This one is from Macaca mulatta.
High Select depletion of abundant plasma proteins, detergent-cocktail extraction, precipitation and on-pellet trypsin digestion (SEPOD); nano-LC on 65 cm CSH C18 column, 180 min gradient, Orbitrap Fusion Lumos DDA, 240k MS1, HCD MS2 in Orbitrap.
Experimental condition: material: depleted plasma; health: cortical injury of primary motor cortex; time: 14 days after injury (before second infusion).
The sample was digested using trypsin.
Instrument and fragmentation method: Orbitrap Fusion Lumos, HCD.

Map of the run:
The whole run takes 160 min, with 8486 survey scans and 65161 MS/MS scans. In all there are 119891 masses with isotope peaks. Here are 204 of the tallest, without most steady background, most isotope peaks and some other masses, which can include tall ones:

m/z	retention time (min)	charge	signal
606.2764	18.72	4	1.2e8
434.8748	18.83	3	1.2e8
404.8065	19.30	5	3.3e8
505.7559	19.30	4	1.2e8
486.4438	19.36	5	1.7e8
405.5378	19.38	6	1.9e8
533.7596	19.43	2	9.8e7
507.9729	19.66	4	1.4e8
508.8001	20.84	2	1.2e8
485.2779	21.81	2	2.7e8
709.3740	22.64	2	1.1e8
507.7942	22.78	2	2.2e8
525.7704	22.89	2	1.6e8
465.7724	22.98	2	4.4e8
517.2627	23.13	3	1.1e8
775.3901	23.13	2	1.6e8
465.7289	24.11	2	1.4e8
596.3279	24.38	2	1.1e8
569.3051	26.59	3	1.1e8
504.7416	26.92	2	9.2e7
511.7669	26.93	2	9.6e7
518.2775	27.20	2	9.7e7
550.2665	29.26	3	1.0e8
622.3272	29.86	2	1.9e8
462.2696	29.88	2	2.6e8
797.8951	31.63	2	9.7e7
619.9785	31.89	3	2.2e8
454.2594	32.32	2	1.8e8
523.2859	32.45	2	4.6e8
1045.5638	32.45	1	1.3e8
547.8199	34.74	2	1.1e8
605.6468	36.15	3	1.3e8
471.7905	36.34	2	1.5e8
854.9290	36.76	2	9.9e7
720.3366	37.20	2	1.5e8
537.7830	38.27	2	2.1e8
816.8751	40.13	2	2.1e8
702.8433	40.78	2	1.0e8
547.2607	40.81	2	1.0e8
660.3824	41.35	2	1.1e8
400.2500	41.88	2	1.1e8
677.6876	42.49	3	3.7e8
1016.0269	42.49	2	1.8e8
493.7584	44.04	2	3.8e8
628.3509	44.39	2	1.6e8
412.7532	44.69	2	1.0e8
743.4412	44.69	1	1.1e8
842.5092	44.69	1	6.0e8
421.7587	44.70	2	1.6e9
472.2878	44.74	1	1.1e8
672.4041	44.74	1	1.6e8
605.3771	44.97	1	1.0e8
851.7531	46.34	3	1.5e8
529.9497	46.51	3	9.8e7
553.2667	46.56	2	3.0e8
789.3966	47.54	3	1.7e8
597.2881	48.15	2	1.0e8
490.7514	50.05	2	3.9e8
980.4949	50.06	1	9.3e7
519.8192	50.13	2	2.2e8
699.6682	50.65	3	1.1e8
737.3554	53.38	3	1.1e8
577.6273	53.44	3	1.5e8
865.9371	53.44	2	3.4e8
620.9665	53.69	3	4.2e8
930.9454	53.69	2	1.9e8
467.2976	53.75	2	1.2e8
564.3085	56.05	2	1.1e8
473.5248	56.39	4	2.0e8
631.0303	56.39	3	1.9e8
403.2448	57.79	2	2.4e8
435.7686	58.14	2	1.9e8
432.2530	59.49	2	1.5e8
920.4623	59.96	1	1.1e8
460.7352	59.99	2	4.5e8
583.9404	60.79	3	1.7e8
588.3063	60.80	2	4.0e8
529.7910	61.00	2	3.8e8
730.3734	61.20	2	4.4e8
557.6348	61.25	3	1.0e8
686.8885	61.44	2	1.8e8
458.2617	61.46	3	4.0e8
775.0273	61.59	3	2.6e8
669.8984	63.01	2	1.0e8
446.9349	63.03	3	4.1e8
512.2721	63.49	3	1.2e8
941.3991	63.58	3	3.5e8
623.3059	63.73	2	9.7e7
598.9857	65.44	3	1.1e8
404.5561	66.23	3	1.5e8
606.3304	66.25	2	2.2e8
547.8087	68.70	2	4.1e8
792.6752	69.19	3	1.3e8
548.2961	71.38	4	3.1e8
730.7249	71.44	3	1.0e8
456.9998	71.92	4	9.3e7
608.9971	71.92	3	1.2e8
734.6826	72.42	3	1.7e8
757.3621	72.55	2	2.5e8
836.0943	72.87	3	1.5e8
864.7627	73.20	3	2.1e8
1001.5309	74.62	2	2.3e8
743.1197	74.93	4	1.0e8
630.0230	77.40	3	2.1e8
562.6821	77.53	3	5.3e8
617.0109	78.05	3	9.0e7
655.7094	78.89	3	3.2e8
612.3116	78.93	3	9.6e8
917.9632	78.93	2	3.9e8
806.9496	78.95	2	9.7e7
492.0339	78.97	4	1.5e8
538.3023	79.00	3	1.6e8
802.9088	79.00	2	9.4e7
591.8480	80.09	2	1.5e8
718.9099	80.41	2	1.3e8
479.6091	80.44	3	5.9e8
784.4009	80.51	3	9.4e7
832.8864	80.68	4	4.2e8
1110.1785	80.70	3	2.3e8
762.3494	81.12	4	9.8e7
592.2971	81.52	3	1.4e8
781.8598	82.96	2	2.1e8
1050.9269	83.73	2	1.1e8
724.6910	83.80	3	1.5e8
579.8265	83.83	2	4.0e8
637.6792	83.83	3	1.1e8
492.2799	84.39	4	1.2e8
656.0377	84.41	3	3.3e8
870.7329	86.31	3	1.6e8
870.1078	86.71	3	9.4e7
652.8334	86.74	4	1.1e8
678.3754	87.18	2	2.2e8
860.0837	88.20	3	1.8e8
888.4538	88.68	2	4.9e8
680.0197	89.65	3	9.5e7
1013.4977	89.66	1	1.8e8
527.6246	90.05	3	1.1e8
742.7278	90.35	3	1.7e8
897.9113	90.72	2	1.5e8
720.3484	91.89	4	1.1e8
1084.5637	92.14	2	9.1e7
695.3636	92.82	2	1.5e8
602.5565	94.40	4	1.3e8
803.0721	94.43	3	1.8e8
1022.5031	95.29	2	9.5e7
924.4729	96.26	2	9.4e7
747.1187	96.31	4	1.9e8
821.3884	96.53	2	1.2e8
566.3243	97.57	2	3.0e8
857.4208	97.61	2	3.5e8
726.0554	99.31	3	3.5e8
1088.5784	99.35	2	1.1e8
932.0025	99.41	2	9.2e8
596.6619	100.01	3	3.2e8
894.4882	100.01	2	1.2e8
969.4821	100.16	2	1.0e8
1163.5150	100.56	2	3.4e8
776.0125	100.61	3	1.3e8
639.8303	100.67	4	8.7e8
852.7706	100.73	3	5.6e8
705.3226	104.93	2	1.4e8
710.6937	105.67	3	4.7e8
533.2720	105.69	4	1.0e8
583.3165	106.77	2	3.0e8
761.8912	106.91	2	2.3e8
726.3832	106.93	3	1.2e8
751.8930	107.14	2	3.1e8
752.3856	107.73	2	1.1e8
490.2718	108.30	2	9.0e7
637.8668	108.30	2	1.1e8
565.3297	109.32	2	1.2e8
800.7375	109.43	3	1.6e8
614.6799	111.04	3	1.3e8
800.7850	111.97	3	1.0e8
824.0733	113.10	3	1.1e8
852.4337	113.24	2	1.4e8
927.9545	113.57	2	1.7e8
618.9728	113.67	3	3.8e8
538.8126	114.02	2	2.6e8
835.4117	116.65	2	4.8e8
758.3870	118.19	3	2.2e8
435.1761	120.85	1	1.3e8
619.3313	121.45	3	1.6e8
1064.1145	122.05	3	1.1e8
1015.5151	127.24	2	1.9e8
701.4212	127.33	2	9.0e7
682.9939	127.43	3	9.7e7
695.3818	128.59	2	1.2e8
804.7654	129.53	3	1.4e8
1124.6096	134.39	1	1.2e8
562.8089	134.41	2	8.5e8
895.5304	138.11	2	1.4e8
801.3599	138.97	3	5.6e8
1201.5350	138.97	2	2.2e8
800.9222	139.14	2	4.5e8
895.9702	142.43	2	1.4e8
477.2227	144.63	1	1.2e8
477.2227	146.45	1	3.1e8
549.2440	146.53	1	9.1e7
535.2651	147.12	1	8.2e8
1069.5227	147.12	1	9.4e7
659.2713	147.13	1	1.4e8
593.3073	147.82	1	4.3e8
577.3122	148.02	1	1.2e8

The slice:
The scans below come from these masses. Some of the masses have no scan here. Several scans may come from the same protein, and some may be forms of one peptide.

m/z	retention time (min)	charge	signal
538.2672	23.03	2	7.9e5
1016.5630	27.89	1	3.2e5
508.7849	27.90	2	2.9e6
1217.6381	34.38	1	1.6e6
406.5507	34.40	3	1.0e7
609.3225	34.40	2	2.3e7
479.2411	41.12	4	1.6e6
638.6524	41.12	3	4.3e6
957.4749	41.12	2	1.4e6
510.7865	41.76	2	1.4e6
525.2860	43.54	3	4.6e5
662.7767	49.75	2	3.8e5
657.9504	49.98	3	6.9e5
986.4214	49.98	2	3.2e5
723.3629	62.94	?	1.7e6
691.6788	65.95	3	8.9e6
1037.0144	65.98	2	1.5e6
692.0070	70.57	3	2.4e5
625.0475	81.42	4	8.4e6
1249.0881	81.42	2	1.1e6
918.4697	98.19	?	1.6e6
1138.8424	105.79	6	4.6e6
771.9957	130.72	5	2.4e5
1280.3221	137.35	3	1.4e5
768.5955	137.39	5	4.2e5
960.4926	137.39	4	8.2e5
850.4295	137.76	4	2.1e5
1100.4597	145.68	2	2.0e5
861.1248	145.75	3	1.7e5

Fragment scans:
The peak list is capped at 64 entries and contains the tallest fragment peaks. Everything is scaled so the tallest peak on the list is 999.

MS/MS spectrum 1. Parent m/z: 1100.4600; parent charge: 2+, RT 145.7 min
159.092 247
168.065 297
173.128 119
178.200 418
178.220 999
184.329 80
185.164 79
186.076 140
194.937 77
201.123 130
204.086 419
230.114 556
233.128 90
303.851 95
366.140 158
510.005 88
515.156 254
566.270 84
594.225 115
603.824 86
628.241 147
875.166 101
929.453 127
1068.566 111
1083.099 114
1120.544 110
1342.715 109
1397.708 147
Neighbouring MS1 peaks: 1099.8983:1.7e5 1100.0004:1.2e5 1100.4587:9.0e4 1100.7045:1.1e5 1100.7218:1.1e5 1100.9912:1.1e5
Assigned peaks:
mz,ion
230.114,y2
594.225,y5
515.156,b4
628.241,b5
Possible sequences: {"[-17.0265]-QC[+57.0215]QDLGTFTENMVVFGC[+57.0215]PN": 0.60}

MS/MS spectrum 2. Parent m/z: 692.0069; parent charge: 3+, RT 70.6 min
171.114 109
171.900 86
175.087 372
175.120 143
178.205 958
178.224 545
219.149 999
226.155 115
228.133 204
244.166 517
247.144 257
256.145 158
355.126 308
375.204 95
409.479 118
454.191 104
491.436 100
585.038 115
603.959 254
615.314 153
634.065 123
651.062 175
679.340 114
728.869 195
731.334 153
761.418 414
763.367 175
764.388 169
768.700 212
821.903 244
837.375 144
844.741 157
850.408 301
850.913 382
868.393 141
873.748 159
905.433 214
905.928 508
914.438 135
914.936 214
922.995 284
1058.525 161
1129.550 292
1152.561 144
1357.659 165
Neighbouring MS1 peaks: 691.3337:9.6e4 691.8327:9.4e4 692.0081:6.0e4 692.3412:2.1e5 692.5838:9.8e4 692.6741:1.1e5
Assigned peaks:
mz,ion
244.166,y2
764.388,y14^2+
821.903,y15^2+
850.408,y16^2+
914.438,y17^2+
247.144,b2
375.204,b3
226.155,y2-18
905.433,y17-18^2+
905.928,y17-17^2+
219.149,a2
850.913,y16^2+ iso1
914.936,y17^2+ iso1
Possible sequences: {"FVQGN[+0.9840]SIEVAC[+57.0215]HPGYGLPK": 0.85}

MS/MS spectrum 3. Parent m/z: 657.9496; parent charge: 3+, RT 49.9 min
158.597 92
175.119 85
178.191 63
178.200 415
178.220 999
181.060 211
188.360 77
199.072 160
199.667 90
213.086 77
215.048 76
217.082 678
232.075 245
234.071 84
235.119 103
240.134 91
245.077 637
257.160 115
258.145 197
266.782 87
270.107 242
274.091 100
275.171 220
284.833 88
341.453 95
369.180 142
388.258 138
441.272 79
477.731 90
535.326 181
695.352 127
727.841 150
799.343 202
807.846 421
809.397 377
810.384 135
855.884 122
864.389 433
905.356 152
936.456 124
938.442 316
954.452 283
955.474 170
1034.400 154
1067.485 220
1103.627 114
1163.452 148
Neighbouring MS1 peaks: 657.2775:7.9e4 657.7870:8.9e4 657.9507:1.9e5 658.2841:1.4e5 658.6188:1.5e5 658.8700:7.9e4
Assigned peaks:
mz,ion
275.171,y2
388.258,y3
535.326,y4
695.352,y5
809.397,y6
938.442,y7
1067.485,y8
727.841,y11^2+
807.846,y12^2+
864.389,y13^2+
245.077,b2
905.356,b7
1034.400,b8
1163.452,b9
257.160,y2-18
258.145,y2-17
799.343,y12-17^2+
855.884,y13-17^2+
217.082,a2
232.075,C[+57.0215]A internal
Possible sequences: {"DELC[+57.0215]RC[+57.0215]AEENC[+57.0215]FIQK": 0.99}

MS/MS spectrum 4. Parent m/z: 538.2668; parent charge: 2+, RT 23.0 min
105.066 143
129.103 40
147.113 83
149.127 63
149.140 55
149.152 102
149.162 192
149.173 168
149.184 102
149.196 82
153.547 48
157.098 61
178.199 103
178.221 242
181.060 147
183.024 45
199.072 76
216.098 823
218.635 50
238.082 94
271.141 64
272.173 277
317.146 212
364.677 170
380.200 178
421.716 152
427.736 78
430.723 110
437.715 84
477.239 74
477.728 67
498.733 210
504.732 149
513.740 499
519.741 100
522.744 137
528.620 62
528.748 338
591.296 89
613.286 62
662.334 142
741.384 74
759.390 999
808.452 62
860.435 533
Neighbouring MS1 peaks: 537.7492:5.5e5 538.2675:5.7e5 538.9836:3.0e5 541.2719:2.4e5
Assigned peaks:
mz,ion
147.113,y1
591.296,y5
662.334,y6
759.390,y7
380.200,y7^2+
860.435,y8
430.723,y8^2+
216.098,b2
317.146,b3
129.103,y1-18
741.384,y7-18
421.716,y8-18^2+
199.072,b2-17
613.286,PAEDTV internal
Possible sequences: {"SQTPAEDTVK": 0.99}

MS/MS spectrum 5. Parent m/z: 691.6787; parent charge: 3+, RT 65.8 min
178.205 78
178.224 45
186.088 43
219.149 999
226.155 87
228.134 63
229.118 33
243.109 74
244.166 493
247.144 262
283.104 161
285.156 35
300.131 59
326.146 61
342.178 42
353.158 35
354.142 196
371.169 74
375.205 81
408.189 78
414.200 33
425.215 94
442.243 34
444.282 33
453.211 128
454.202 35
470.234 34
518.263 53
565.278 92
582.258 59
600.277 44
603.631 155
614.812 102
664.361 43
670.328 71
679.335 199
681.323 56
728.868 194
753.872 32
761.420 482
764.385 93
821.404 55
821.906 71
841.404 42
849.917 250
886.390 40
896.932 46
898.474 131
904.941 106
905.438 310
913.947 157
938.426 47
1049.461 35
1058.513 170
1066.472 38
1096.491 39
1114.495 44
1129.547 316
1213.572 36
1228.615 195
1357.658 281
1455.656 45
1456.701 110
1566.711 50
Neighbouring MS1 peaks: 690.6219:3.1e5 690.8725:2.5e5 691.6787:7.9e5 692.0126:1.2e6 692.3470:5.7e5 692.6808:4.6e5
Against scan 2, the neutral mass is about 0.98 Da lighter. Recurring here: that scan's b2, b3, y2 and y14^2+. Shifted by that mass, divided by the ion's charge: scan 2's y15^2+ to 821.404, y16^2+ to 849.917, y17^2+ to 913.947.
Assigned peaks:
mz,ion
244.166,y2
764.385,y14^2+
821.404,y15^2+
849.917,y16^2+
913.947,y17^2+
247.144,b2
375.205,b3
226.155,y2-18
841.404,y16-17^2+
904.941,y17-18^2+
905.438,y17-17^2+
219.149,a2
285.156,VQG internal
300.131,QGN internal
821.906,y15^2+ iso1
Possible sequences: {"FVQGNSIEVAC[+57.0215]HPGYGLPK": 0.90}

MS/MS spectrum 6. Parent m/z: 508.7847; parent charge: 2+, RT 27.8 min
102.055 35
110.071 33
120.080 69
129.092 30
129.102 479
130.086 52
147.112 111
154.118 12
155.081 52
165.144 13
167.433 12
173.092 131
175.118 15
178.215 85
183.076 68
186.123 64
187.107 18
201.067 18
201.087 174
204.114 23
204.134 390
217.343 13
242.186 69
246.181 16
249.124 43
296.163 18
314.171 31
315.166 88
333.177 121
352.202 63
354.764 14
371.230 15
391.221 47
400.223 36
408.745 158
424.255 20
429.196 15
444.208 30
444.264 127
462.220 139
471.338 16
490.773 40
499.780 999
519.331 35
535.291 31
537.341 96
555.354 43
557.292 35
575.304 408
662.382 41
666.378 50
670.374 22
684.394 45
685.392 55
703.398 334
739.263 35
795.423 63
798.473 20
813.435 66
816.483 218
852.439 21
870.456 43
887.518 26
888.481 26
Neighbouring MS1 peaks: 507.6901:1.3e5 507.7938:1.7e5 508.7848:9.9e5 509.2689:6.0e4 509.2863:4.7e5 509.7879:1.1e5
Assigned peaks:
mz,ion
147.112,y1
204.134,y2
333.177,y3
462.220,y4
575.304,y5
703.398,y6
352.202,y6^2+
816.483,y7
408.745,y7^2+
887.518,y8
444.264,y8^2+
201.087,b2
314.171,b3
555.354,b5
684.394,b6
813.435,b7
870.456,b8
129.102,y1-18
130.086,y1-17
186.123,y2-18
187.107,y2-17
315.166,y3-18
444.208,y4-18
557.292,y5-18
685.392,y6-18
798.473,y7-18
183.076,b2-18
296.163,b3-18
424.255,b4-18
537.341,b5-18
666.378,b6-18
795.423,b7-18
852.439,b8-18
102.055,a1
173.092,a2
499.780,parent-18^2+
242.186,LK internal
371.230,KLE internal
429.196,LEEG internal
Possible sequences: {"EALKLEEGK": 0.99}

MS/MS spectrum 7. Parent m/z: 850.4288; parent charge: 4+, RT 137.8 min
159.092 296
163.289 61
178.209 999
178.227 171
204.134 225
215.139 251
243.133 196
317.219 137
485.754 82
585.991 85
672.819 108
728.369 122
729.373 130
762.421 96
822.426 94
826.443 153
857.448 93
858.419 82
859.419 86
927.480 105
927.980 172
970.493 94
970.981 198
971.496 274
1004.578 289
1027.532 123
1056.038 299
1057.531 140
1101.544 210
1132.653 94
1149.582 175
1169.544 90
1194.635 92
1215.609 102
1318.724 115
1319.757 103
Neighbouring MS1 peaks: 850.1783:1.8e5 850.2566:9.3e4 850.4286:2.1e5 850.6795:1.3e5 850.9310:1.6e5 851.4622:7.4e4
Assigned peaks:
mz,ion
204.134,y2
317.219,y3
1004.578,y9
1132.653,y10
1318.724,y12
826.443,y14^2+
927.480,y16^2+
970.981,y17^2+
1027.532,y18^2+
1056.038,y19^2+
243.133,b2
970.493,b8
485.754,b8^2+
1101.544,b9
672.819,b11^2+
729.373,b12^2+
215.139,a2
159.092,imm. W
927.980,y16^2+ iso1
971.496,b8 iso1
Possible sequences: {"LEEGKHYLMWGLSSDFWGEKPNLSYIIGK as its M+1 isotope": 0.90}

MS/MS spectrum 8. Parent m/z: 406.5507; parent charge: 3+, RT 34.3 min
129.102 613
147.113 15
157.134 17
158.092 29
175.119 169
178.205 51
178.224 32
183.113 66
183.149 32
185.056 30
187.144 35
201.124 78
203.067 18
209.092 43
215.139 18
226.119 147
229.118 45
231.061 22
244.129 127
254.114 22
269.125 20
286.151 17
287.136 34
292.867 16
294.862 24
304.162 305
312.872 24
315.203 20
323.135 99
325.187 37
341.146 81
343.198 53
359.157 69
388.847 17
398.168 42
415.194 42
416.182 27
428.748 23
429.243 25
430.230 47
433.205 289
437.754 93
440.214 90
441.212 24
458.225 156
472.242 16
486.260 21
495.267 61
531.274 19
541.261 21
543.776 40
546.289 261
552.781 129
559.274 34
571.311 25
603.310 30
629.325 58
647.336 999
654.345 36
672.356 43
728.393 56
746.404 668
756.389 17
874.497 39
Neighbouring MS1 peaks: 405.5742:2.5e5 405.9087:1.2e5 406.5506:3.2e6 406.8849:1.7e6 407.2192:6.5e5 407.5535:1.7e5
Assigned peaks:
mz,ion
175.119,y1
304.162,y2
433.205,y3
546.289,y4
647.336,y5
746.404,y6
874.497,y7
437.754,y7^2+
495.267,y8^2+
552.781,y9^2+
229.118,b2
472.242,b4
571.311,b5
672.356,b6
158.092,y1-17
286.151,y2-18
287.136,y2-17
415.194,y3-18
416.182,y3-17
629.325,y5-18
728.393,y6-18
428.748,y7-18^2+
429.243,y7-17^2+
486.260,y8-18^2+
543.776,y9-18^2+
654.345,b6-18
201.124,a2
187.144,TL-28 internal
203.067,DD-28 internal
215.139,TL internal
231.061,DD internal
244.129,DK internal
343.198,DKV internal
359.157,DDK internal
458.225,DDKV internal
Possible sequences: {"LDDKVTLEER": 0.99}

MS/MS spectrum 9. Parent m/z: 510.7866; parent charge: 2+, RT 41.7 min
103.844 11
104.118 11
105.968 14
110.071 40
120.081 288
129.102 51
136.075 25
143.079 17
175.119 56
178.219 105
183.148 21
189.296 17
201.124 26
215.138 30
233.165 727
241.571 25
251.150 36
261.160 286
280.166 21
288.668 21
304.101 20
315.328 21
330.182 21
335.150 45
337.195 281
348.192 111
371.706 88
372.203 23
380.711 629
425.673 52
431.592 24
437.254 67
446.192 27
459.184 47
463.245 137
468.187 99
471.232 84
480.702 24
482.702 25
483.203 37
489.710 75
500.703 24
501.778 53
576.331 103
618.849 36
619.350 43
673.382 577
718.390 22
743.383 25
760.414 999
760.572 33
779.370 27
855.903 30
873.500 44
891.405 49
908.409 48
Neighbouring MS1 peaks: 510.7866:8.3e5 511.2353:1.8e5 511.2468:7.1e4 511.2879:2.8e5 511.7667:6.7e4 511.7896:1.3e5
Assigned peaks:
mz,ion
175.119,y1
335.150,y2
463.245,y3
576.331,y4
288.668,y4^2+
673.382,y5
337.195,y5^2+
760.414,y6
380.711,y6^2+
873.500,y7
437.254,y7^2+
261.160,b2
348.192,b3
743.383,y6-17
371.706,y6-18^2+
330.182,b3-18
233.165,a2
501.778,parent-18^2+
201.124,IS internal
120.081,imm. F
Possible sequences: {"FISPIKC[+57.0215]R": 0.99}

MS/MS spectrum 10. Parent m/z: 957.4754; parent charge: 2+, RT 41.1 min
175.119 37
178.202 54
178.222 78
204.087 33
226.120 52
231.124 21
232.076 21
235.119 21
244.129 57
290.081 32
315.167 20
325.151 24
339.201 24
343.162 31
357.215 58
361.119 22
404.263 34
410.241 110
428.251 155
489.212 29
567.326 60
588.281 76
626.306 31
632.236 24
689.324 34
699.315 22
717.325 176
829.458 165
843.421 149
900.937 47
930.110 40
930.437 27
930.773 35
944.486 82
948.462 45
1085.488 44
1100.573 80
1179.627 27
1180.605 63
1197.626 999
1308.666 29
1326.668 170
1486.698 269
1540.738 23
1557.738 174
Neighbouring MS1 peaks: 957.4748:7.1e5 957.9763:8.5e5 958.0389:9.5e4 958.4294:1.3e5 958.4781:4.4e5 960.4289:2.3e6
Assigned peaks:
mz,ion
175.119,y1
404.263,y3
567.326,y4
829.458,y6
944.486,y7
1100.573,y9
1197.626,y10
1326.668,y11
1486.698,y12
1557.738,y13
843.421,y14^2+
900.937,y15^2+
357.215,b3
428.251,b4
588.281,b5
717.325,b6
1085.488,b10
1179.627,y10-18
1180.605,y10-17
1308.666,y11-18
339.201,b3-18
410.241,b4-18
699.315,b6-18
948.462,parent-18^2+
232.076,AC[+57.0215] internal
244.129,DK internal
290.081,C[+57.0215]E internal
315.167,DKA internal
361.119,AC[+57.0215]E internal
489.212,KAC[+57.0215]E internal
Possible sequences: {"LDKAC[+57.0215]EPGVDYVYKTR": 0.99}

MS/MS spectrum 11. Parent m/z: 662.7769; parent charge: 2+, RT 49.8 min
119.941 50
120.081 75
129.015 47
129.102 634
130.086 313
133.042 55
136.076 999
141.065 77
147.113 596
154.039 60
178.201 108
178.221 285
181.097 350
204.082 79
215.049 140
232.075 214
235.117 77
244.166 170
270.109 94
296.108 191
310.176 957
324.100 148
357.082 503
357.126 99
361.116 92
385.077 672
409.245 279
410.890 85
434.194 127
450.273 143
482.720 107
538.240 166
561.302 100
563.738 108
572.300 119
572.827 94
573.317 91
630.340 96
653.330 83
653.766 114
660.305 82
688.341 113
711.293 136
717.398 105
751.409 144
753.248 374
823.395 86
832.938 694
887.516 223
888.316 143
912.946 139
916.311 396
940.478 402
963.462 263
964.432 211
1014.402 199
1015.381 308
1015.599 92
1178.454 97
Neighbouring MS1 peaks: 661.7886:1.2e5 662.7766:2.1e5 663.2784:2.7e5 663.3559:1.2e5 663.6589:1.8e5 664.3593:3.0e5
Assigned peaks:
mz,ion
147.113,y1
310.176,y2
409.245,y3
572.300,y4
711.293,y5
434.194,y7^2+
964.432,y8
482.720,y8^2+
232.075,b2
361.116,b3
753.248,b7
916.311,b8
1015.381,b9
1178.454,b10
129.102,y1-18
130.086,y1-17
538.240,y9-18^2+
204.082,a2
888.316,a8
653.766,parent-18^2+
133.042,imm. C(cam)
136.076,imm. Y
Possible sequences: {"AC[+57.0215]EPGVDYVYK plus an aluminium ion in place of three protons (+23.958 Da), site not determined": 0.90}

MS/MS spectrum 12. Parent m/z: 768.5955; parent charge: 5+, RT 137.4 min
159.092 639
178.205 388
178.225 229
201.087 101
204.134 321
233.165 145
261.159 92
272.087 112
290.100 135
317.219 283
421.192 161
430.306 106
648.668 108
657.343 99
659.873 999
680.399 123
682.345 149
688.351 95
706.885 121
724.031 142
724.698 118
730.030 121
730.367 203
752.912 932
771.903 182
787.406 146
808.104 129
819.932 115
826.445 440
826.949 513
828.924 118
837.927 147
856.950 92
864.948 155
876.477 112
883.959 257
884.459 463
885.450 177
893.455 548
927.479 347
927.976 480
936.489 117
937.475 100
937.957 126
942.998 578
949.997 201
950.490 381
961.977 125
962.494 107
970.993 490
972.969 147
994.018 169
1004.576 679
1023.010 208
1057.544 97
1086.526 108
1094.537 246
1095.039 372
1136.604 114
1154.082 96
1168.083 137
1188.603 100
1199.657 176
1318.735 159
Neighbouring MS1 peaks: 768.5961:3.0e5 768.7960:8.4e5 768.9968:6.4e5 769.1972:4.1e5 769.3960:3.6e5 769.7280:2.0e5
Assigned peaks:
mz,ion
204.134,y2
317.219,y3
430.306,y4
680.399,y6
1004.576,y9
1318.735,y12
659.873,y12^2+
752.912,y13^2+
826.445,y14^2+
883.959,y15^2+
927.479,y16^2+
970.993,y17^2+
201.087,b2
771.903,b13^2+
864.948,b14^2+
893.455,b15^2+
949.997,b16^2+
1094.537,b19^2+
730.030,b19^3+
1168.083,b20^2+
961.977,y17-18^2+
884.459,b15-18^2+
272.087,SSD-18 internal
290.100,SSD internal
159.092,imm. W
730.367,b19^3+ iso1
826.949,y14^2+ iso1
927.976,y16^2+ iso1
950.490,b16^2+ iso1
1095.039,b19^2+ iso1
Possible sequences: {"EALKLEEGKHYLMWGLSSDFWGEKPNLSYIIGK": 0.90}

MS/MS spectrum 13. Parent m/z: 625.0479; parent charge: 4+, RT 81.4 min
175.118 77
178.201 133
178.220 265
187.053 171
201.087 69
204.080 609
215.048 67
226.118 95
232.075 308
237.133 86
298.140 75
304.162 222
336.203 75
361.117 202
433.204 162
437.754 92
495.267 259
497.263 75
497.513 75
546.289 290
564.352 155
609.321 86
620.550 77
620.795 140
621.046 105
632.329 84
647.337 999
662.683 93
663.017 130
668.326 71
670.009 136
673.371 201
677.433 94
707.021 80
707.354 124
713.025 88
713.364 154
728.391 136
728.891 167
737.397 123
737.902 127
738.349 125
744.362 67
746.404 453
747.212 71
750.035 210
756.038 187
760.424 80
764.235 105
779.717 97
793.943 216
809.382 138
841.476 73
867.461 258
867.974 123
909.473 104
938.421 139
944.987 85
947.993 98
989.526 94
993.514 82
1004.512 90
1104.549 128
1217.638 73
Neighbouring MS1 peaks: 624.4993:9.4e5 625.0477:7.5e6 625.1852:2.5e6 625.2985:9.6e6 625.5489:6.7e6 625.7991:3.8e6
Compared with scan 8, this peptide measures about 1279.53 Da heavier. The peaks in common include scan 8's y1, y2, y3, y4, y5, y6, y7^2+ and y8^2+.
Assigned peaks:
mz,ion
175.118,y1
304.162,y2
433.204,y3
546.289,y4
647.337,y5
746.404,y6
437.754,y7^2+
989.526,y8
495.267,y8^2+
1104.549,y9
1217.638,y10
609.321,y10^2+
673.371,y11^2+
737.397,y12^2+
793.943,y13^2+
1004.512,y16^2+
670.009,y16^3+
713.025,y17^3+
756.038,y18^3+
779.717,y19^3+
232.075,b2
361.117,b3
764.235,b6
728.391,y6-18
728.891,y12-17^2+
747.212,b6-17
204.080,a2
620.550,parent-18^4+
620.795,parent-17^4+
201.087,AE internal
621.046,parent-17^4+ iso1
713.364,y17^3+ iso1
737.902,y12^2+ iso1
Possible sequences: {"C[+57.0215]AEENC[+57.0215]FIQKLDDKVTLEER": 0.99}

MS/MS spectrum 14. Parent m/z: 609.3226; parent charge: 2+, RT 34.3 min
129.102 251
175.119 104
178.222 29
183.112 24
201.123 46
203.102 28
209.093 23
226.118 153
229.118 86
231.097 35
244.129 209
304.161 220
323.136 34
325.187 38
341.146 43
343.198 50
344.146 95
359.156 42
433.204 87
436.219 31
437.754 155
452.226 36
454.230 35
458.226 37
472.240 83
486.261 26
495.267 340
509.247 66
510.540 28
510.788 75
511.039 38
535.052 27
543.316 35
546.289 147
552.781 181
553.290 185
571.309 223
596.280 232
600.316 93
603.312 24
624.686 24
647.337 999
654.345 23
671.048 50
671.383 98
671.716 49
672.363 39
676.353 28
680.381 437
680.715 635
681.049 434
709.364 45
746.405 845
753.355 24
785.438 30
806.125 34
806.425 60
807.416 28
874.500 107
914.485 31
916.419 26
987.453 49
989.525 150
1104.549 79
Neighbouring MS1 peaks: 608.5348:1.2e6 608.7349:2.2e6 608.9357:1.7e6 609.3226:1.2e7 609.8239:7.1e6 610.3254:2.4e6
Same neutral mass as scan 8, at another charge and at about the same time. The peaks in common include scan 8's y3, y4, y5, y6, y7, y7^2+, y8^2+ and y9^2+.
Assigned peaks:
mz,ion
175.119,y1
304.161,y2
433.204,y3
546.289,y4
647.337,y5
746.405,y6
874.500,y7
437.754,y7^2+
989.525,y8
495.267,y8^2+
1104.549,y9
552.781,y9^2+
229.118,b2
344.146,b3
472.240,b4
571.309,b5
672.363,b6
785.438,b7
914.485,b8
486.261,y8-18^2+
454.230,b4-18
654.345,b6-18
201.123,a2
543.316,a5
600.316,parent-18^2+
244.129,DK internal
343.198,DKV internal
359.156,DDK internal
458.226,DDKV internal
Possible sequences: {"LDDKVTLEER": 0.99}

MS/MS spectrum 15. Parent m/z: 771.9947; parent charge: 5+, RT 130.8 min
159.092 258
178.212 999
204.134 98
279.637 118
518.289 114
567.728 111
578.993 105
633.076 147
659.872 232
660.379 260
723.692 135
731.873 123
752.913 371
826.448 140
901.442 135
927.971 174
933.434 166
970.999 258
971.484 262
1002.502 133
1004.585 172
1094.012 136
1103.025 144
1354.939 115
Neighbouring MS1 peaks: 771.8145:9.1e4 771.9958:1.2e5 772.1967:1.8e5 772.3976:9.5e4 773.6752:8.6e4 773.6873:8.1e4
Assigned peaks:
mz,ion
204.134,y2
1004.585,y9
659.872,y12^2+
752.913,y13^2+
826.448,y14^2+
970.999,y17^2+
901.442,b15^2+
159.092,imm. W
660.379,y12^2+ iso1
Possible sequences: {"EALKLEEGKHYLM[+15.9949]WGLSSDFWGEKPNLSYIIGK as its M+1 isotope": 0.40, "EALKLEEGKHYLMW[+15.9949]GLSSDFWGEKPNLSYIIGK as its M+1 isotope": 0.15}
Too few site-determining ions to place the modification firmly.

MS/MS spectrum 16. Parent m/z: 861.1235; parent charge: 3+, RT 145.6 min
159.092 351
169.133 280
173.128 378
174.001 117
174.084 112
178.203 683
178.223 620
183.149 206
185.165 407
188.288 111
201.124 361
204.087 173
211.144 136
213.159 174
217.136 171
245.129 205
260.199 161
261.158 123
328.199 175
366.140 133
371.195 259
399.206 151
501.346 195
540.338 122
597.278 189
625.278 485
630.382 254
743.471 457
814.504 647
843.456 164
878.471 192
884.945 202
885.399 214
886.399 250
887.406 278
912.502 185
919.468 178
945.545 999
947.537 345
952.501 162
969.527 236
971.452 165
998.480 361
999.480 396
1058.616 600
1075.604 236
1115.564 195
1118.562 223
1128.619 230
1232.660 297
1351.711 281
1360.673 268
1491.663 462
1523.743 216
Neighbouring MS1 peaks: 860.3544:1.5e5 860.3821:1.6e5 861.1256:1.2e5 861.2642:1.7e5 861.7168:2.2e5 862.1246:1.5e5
Assigned peaks:
mz,ion
260.199,y2
501.346,y4
630.382,y5
743.471,y6
814.504,y7
945.545,y8
1058.616,y9
213.159,b2
969.527,b9
1360.673,b12
1523.743,b13
952.501,b9-17
185.165,a2
328.199,KAQ internal
371.195,IEQ internal
Possible sequences: {"LVKAQLSNDFDEYIMAIEQIIK": 0.90}

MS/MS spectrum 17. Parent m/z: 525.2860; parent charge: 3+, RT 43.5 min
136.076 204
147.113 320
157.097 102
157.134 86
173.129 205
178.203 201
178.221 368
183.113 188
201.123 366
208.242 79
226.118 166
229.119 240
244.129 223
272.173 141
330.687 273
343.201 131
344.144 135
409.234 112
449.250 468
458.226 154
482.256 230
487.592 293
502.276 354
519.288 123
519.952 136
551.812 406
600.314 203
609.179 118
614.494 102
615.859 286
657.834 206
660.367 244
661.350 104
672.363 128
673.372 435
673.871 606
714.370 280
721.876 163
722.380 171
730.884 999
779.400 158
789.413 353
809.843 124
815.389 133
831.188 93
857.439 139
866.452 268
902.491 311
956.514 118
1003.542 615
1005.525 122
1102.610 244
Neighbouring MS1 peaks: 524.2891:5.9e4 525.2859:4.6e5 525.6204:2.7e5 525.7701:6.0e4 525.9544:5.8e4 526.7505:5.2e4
Compared with scan 14, this peptide measures about 356.21 Da heavier. Recurring here: scan 14's b2, b3 and b6. Shifted by that mass: scan 14's y2 to 660.367 (y5 here), y3 to 789.413 (y6 here), y4 to 902.491 (y7 here), y5 to 1003.542 (y8 here), y6 to 1102.610 (y9 here).
Assigned peaks:
mz,ion
147.113,y1
660.367,y5
330.687,y5^2+
789.413,y6
902.491,y7
1003.542,y8
502.276,y8^2+
1102.610,y9
551.812,y9^2+
615.859,y10^2+
673.372,y11^2+
449.250,y11^3+
730.884,y12^2+
487.592,y12^3+
229.119,b2
344.144,b3
672.363,b6
600.314,b10^2+
714.370,b12^2+
244.129,y2-18
721.876,y12-18^2+
722.380,y12-17^2+
201.123,a2
519.288,parent-18^3+
458.226,DDKV internal
673.871,y11^2+ iso1
Possible sequences: {"LDDKVTLEERLDK": 0.99}

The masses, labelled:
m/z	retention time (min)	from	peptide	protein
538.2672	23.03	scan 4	SQTPAEDTVK	spg of Streptococcus sp., a contaminant
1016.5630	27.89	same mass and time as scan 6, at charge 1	EALKLEEGK	Complement C3 (H9EXI6)
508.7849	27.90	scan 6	EALKLEEGK	Complement C3 (H9EXI6)
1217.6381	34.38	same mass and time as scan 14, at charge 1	LDDKVTLEER	Complement C3 (H9EXI6)
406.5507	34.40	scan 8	LDDKVTLEER	Complement C3 (H9EXI6)
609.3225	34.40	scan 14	LDDKVTLEER	Complement C3 (H9EXI6)
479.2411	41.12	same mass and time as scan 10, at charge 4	LDKAC[+57.0215]EPGVDYVYKTR	Complement C3 (H9EXI6)
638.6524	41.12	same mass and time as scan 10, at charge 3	LDKAC[+57.0215]EPGVDYVYKTR	Complement C3 (H9EXI6)
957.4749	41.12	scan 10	LDKAC[+57.0215]EPGVDYVYKTR	Complement C3 (H9EXI6)
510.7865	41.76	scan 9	FISPIKC[+57.0215]R	Complement C3 (H9EXI6)
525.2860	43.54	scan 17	LDDKVTLEERLDK	Complement C3 (H9EXI6)
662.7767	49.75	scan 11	AC[+57.0215]EPGVDYVYK with an aluminium ion in place of three protons (+23.958 Da); the site is not settled	Complement C3 (H9EXI6)
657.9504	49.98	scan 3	DELC[+57.0215]RC[+57.0215]AEENC[+57.0215]FIQK	Complement C3 (H9EXI6)
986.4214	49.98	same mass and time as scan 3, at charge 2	DELC[+57.0215]RC[+57.0215]AEENC[+57.0215]FIQK	Complement C3 (H9EXI6)
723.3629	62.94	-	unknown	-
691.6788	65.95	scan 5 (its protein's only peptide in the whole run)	FVQGNSIEVAC[+57.0215]HPGYGLPK	Complement factor H-related 3-like protein (W5QVR7) (rests on one peptide)
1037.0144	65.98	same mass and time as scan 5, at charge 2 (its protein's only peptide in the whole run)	FVQGNSIEVAC[+57.0215]HPGYGLPK	Complement factor H-related 3-like protein (W5QVR7) (rests on one peptide)
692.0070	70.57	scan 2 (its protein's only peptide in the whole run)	FVQGN[+0.9840]SIEVAC[+57.0215]HPGYGLPK	Complement factor H-related 3-like protein (W5QVR7) (rests on one peptide)
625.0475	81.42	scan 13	C[+57.0215]AEENC[+57.0215]FIQKLDDKVTLEER	Complement C3 (H9EXI6)
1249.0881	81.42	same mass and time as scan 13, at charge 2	C[+57.0215]AEENC[+57.0215]FIQKLDDKVTLEER	Complement C3 (H9EXI6)
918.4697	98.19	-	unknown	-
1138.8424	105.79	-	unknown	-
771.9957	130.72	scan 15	EALKLEEGKHYLM[+15.9949]WGLSSDFWGEKPNLSYIIGK as its M+1 isotope (only a guess)	Complement C3 (H9EXI6), if the peptide is right
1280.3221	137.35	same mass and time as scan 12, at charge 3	EALKLEEGKHYLMWGLSSDFWGEKPNLSYIIGK	Complement C3 (H9EXI6)
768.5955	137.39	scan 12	EALKLEEGKHYLMWGLSSDFWGEKPNLSYIIGK	Complement C3 (H9EXI6)
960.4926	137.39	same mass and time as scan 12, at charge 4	EALKLEEGKHYLMWGLSSDFWGEKPNLSYIIGK	Complement C3 (H9EXI6)
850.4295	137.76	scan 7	LEEGKHYLMWGLSSDFWGEKPNLSYIIGK as its M+1 isotope	Complement C3 (H9EXI6)
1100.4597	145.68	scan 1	[-17.0265]-QC[+57.0215]QDLGTFTENMVVFGC[+57.0215]PN (uncertain)	Complement C3 (H9EXI6), if the peptide is right
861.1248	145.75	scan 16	LVKAQLSNDFDEYIMAIEQIIK	Complement C3 (H9EXI6)

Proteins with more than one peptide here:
- Scans 3, 6, 7, 8, 9, 10, 11, 12, 13, 14, 16 and 17: 11 peptides of Complement C3 (C3, H9EXI6). These scans cover residues 1508-1570 and 1584-1624 of its 1663 residues. Scans 1 and 15 may belong here too.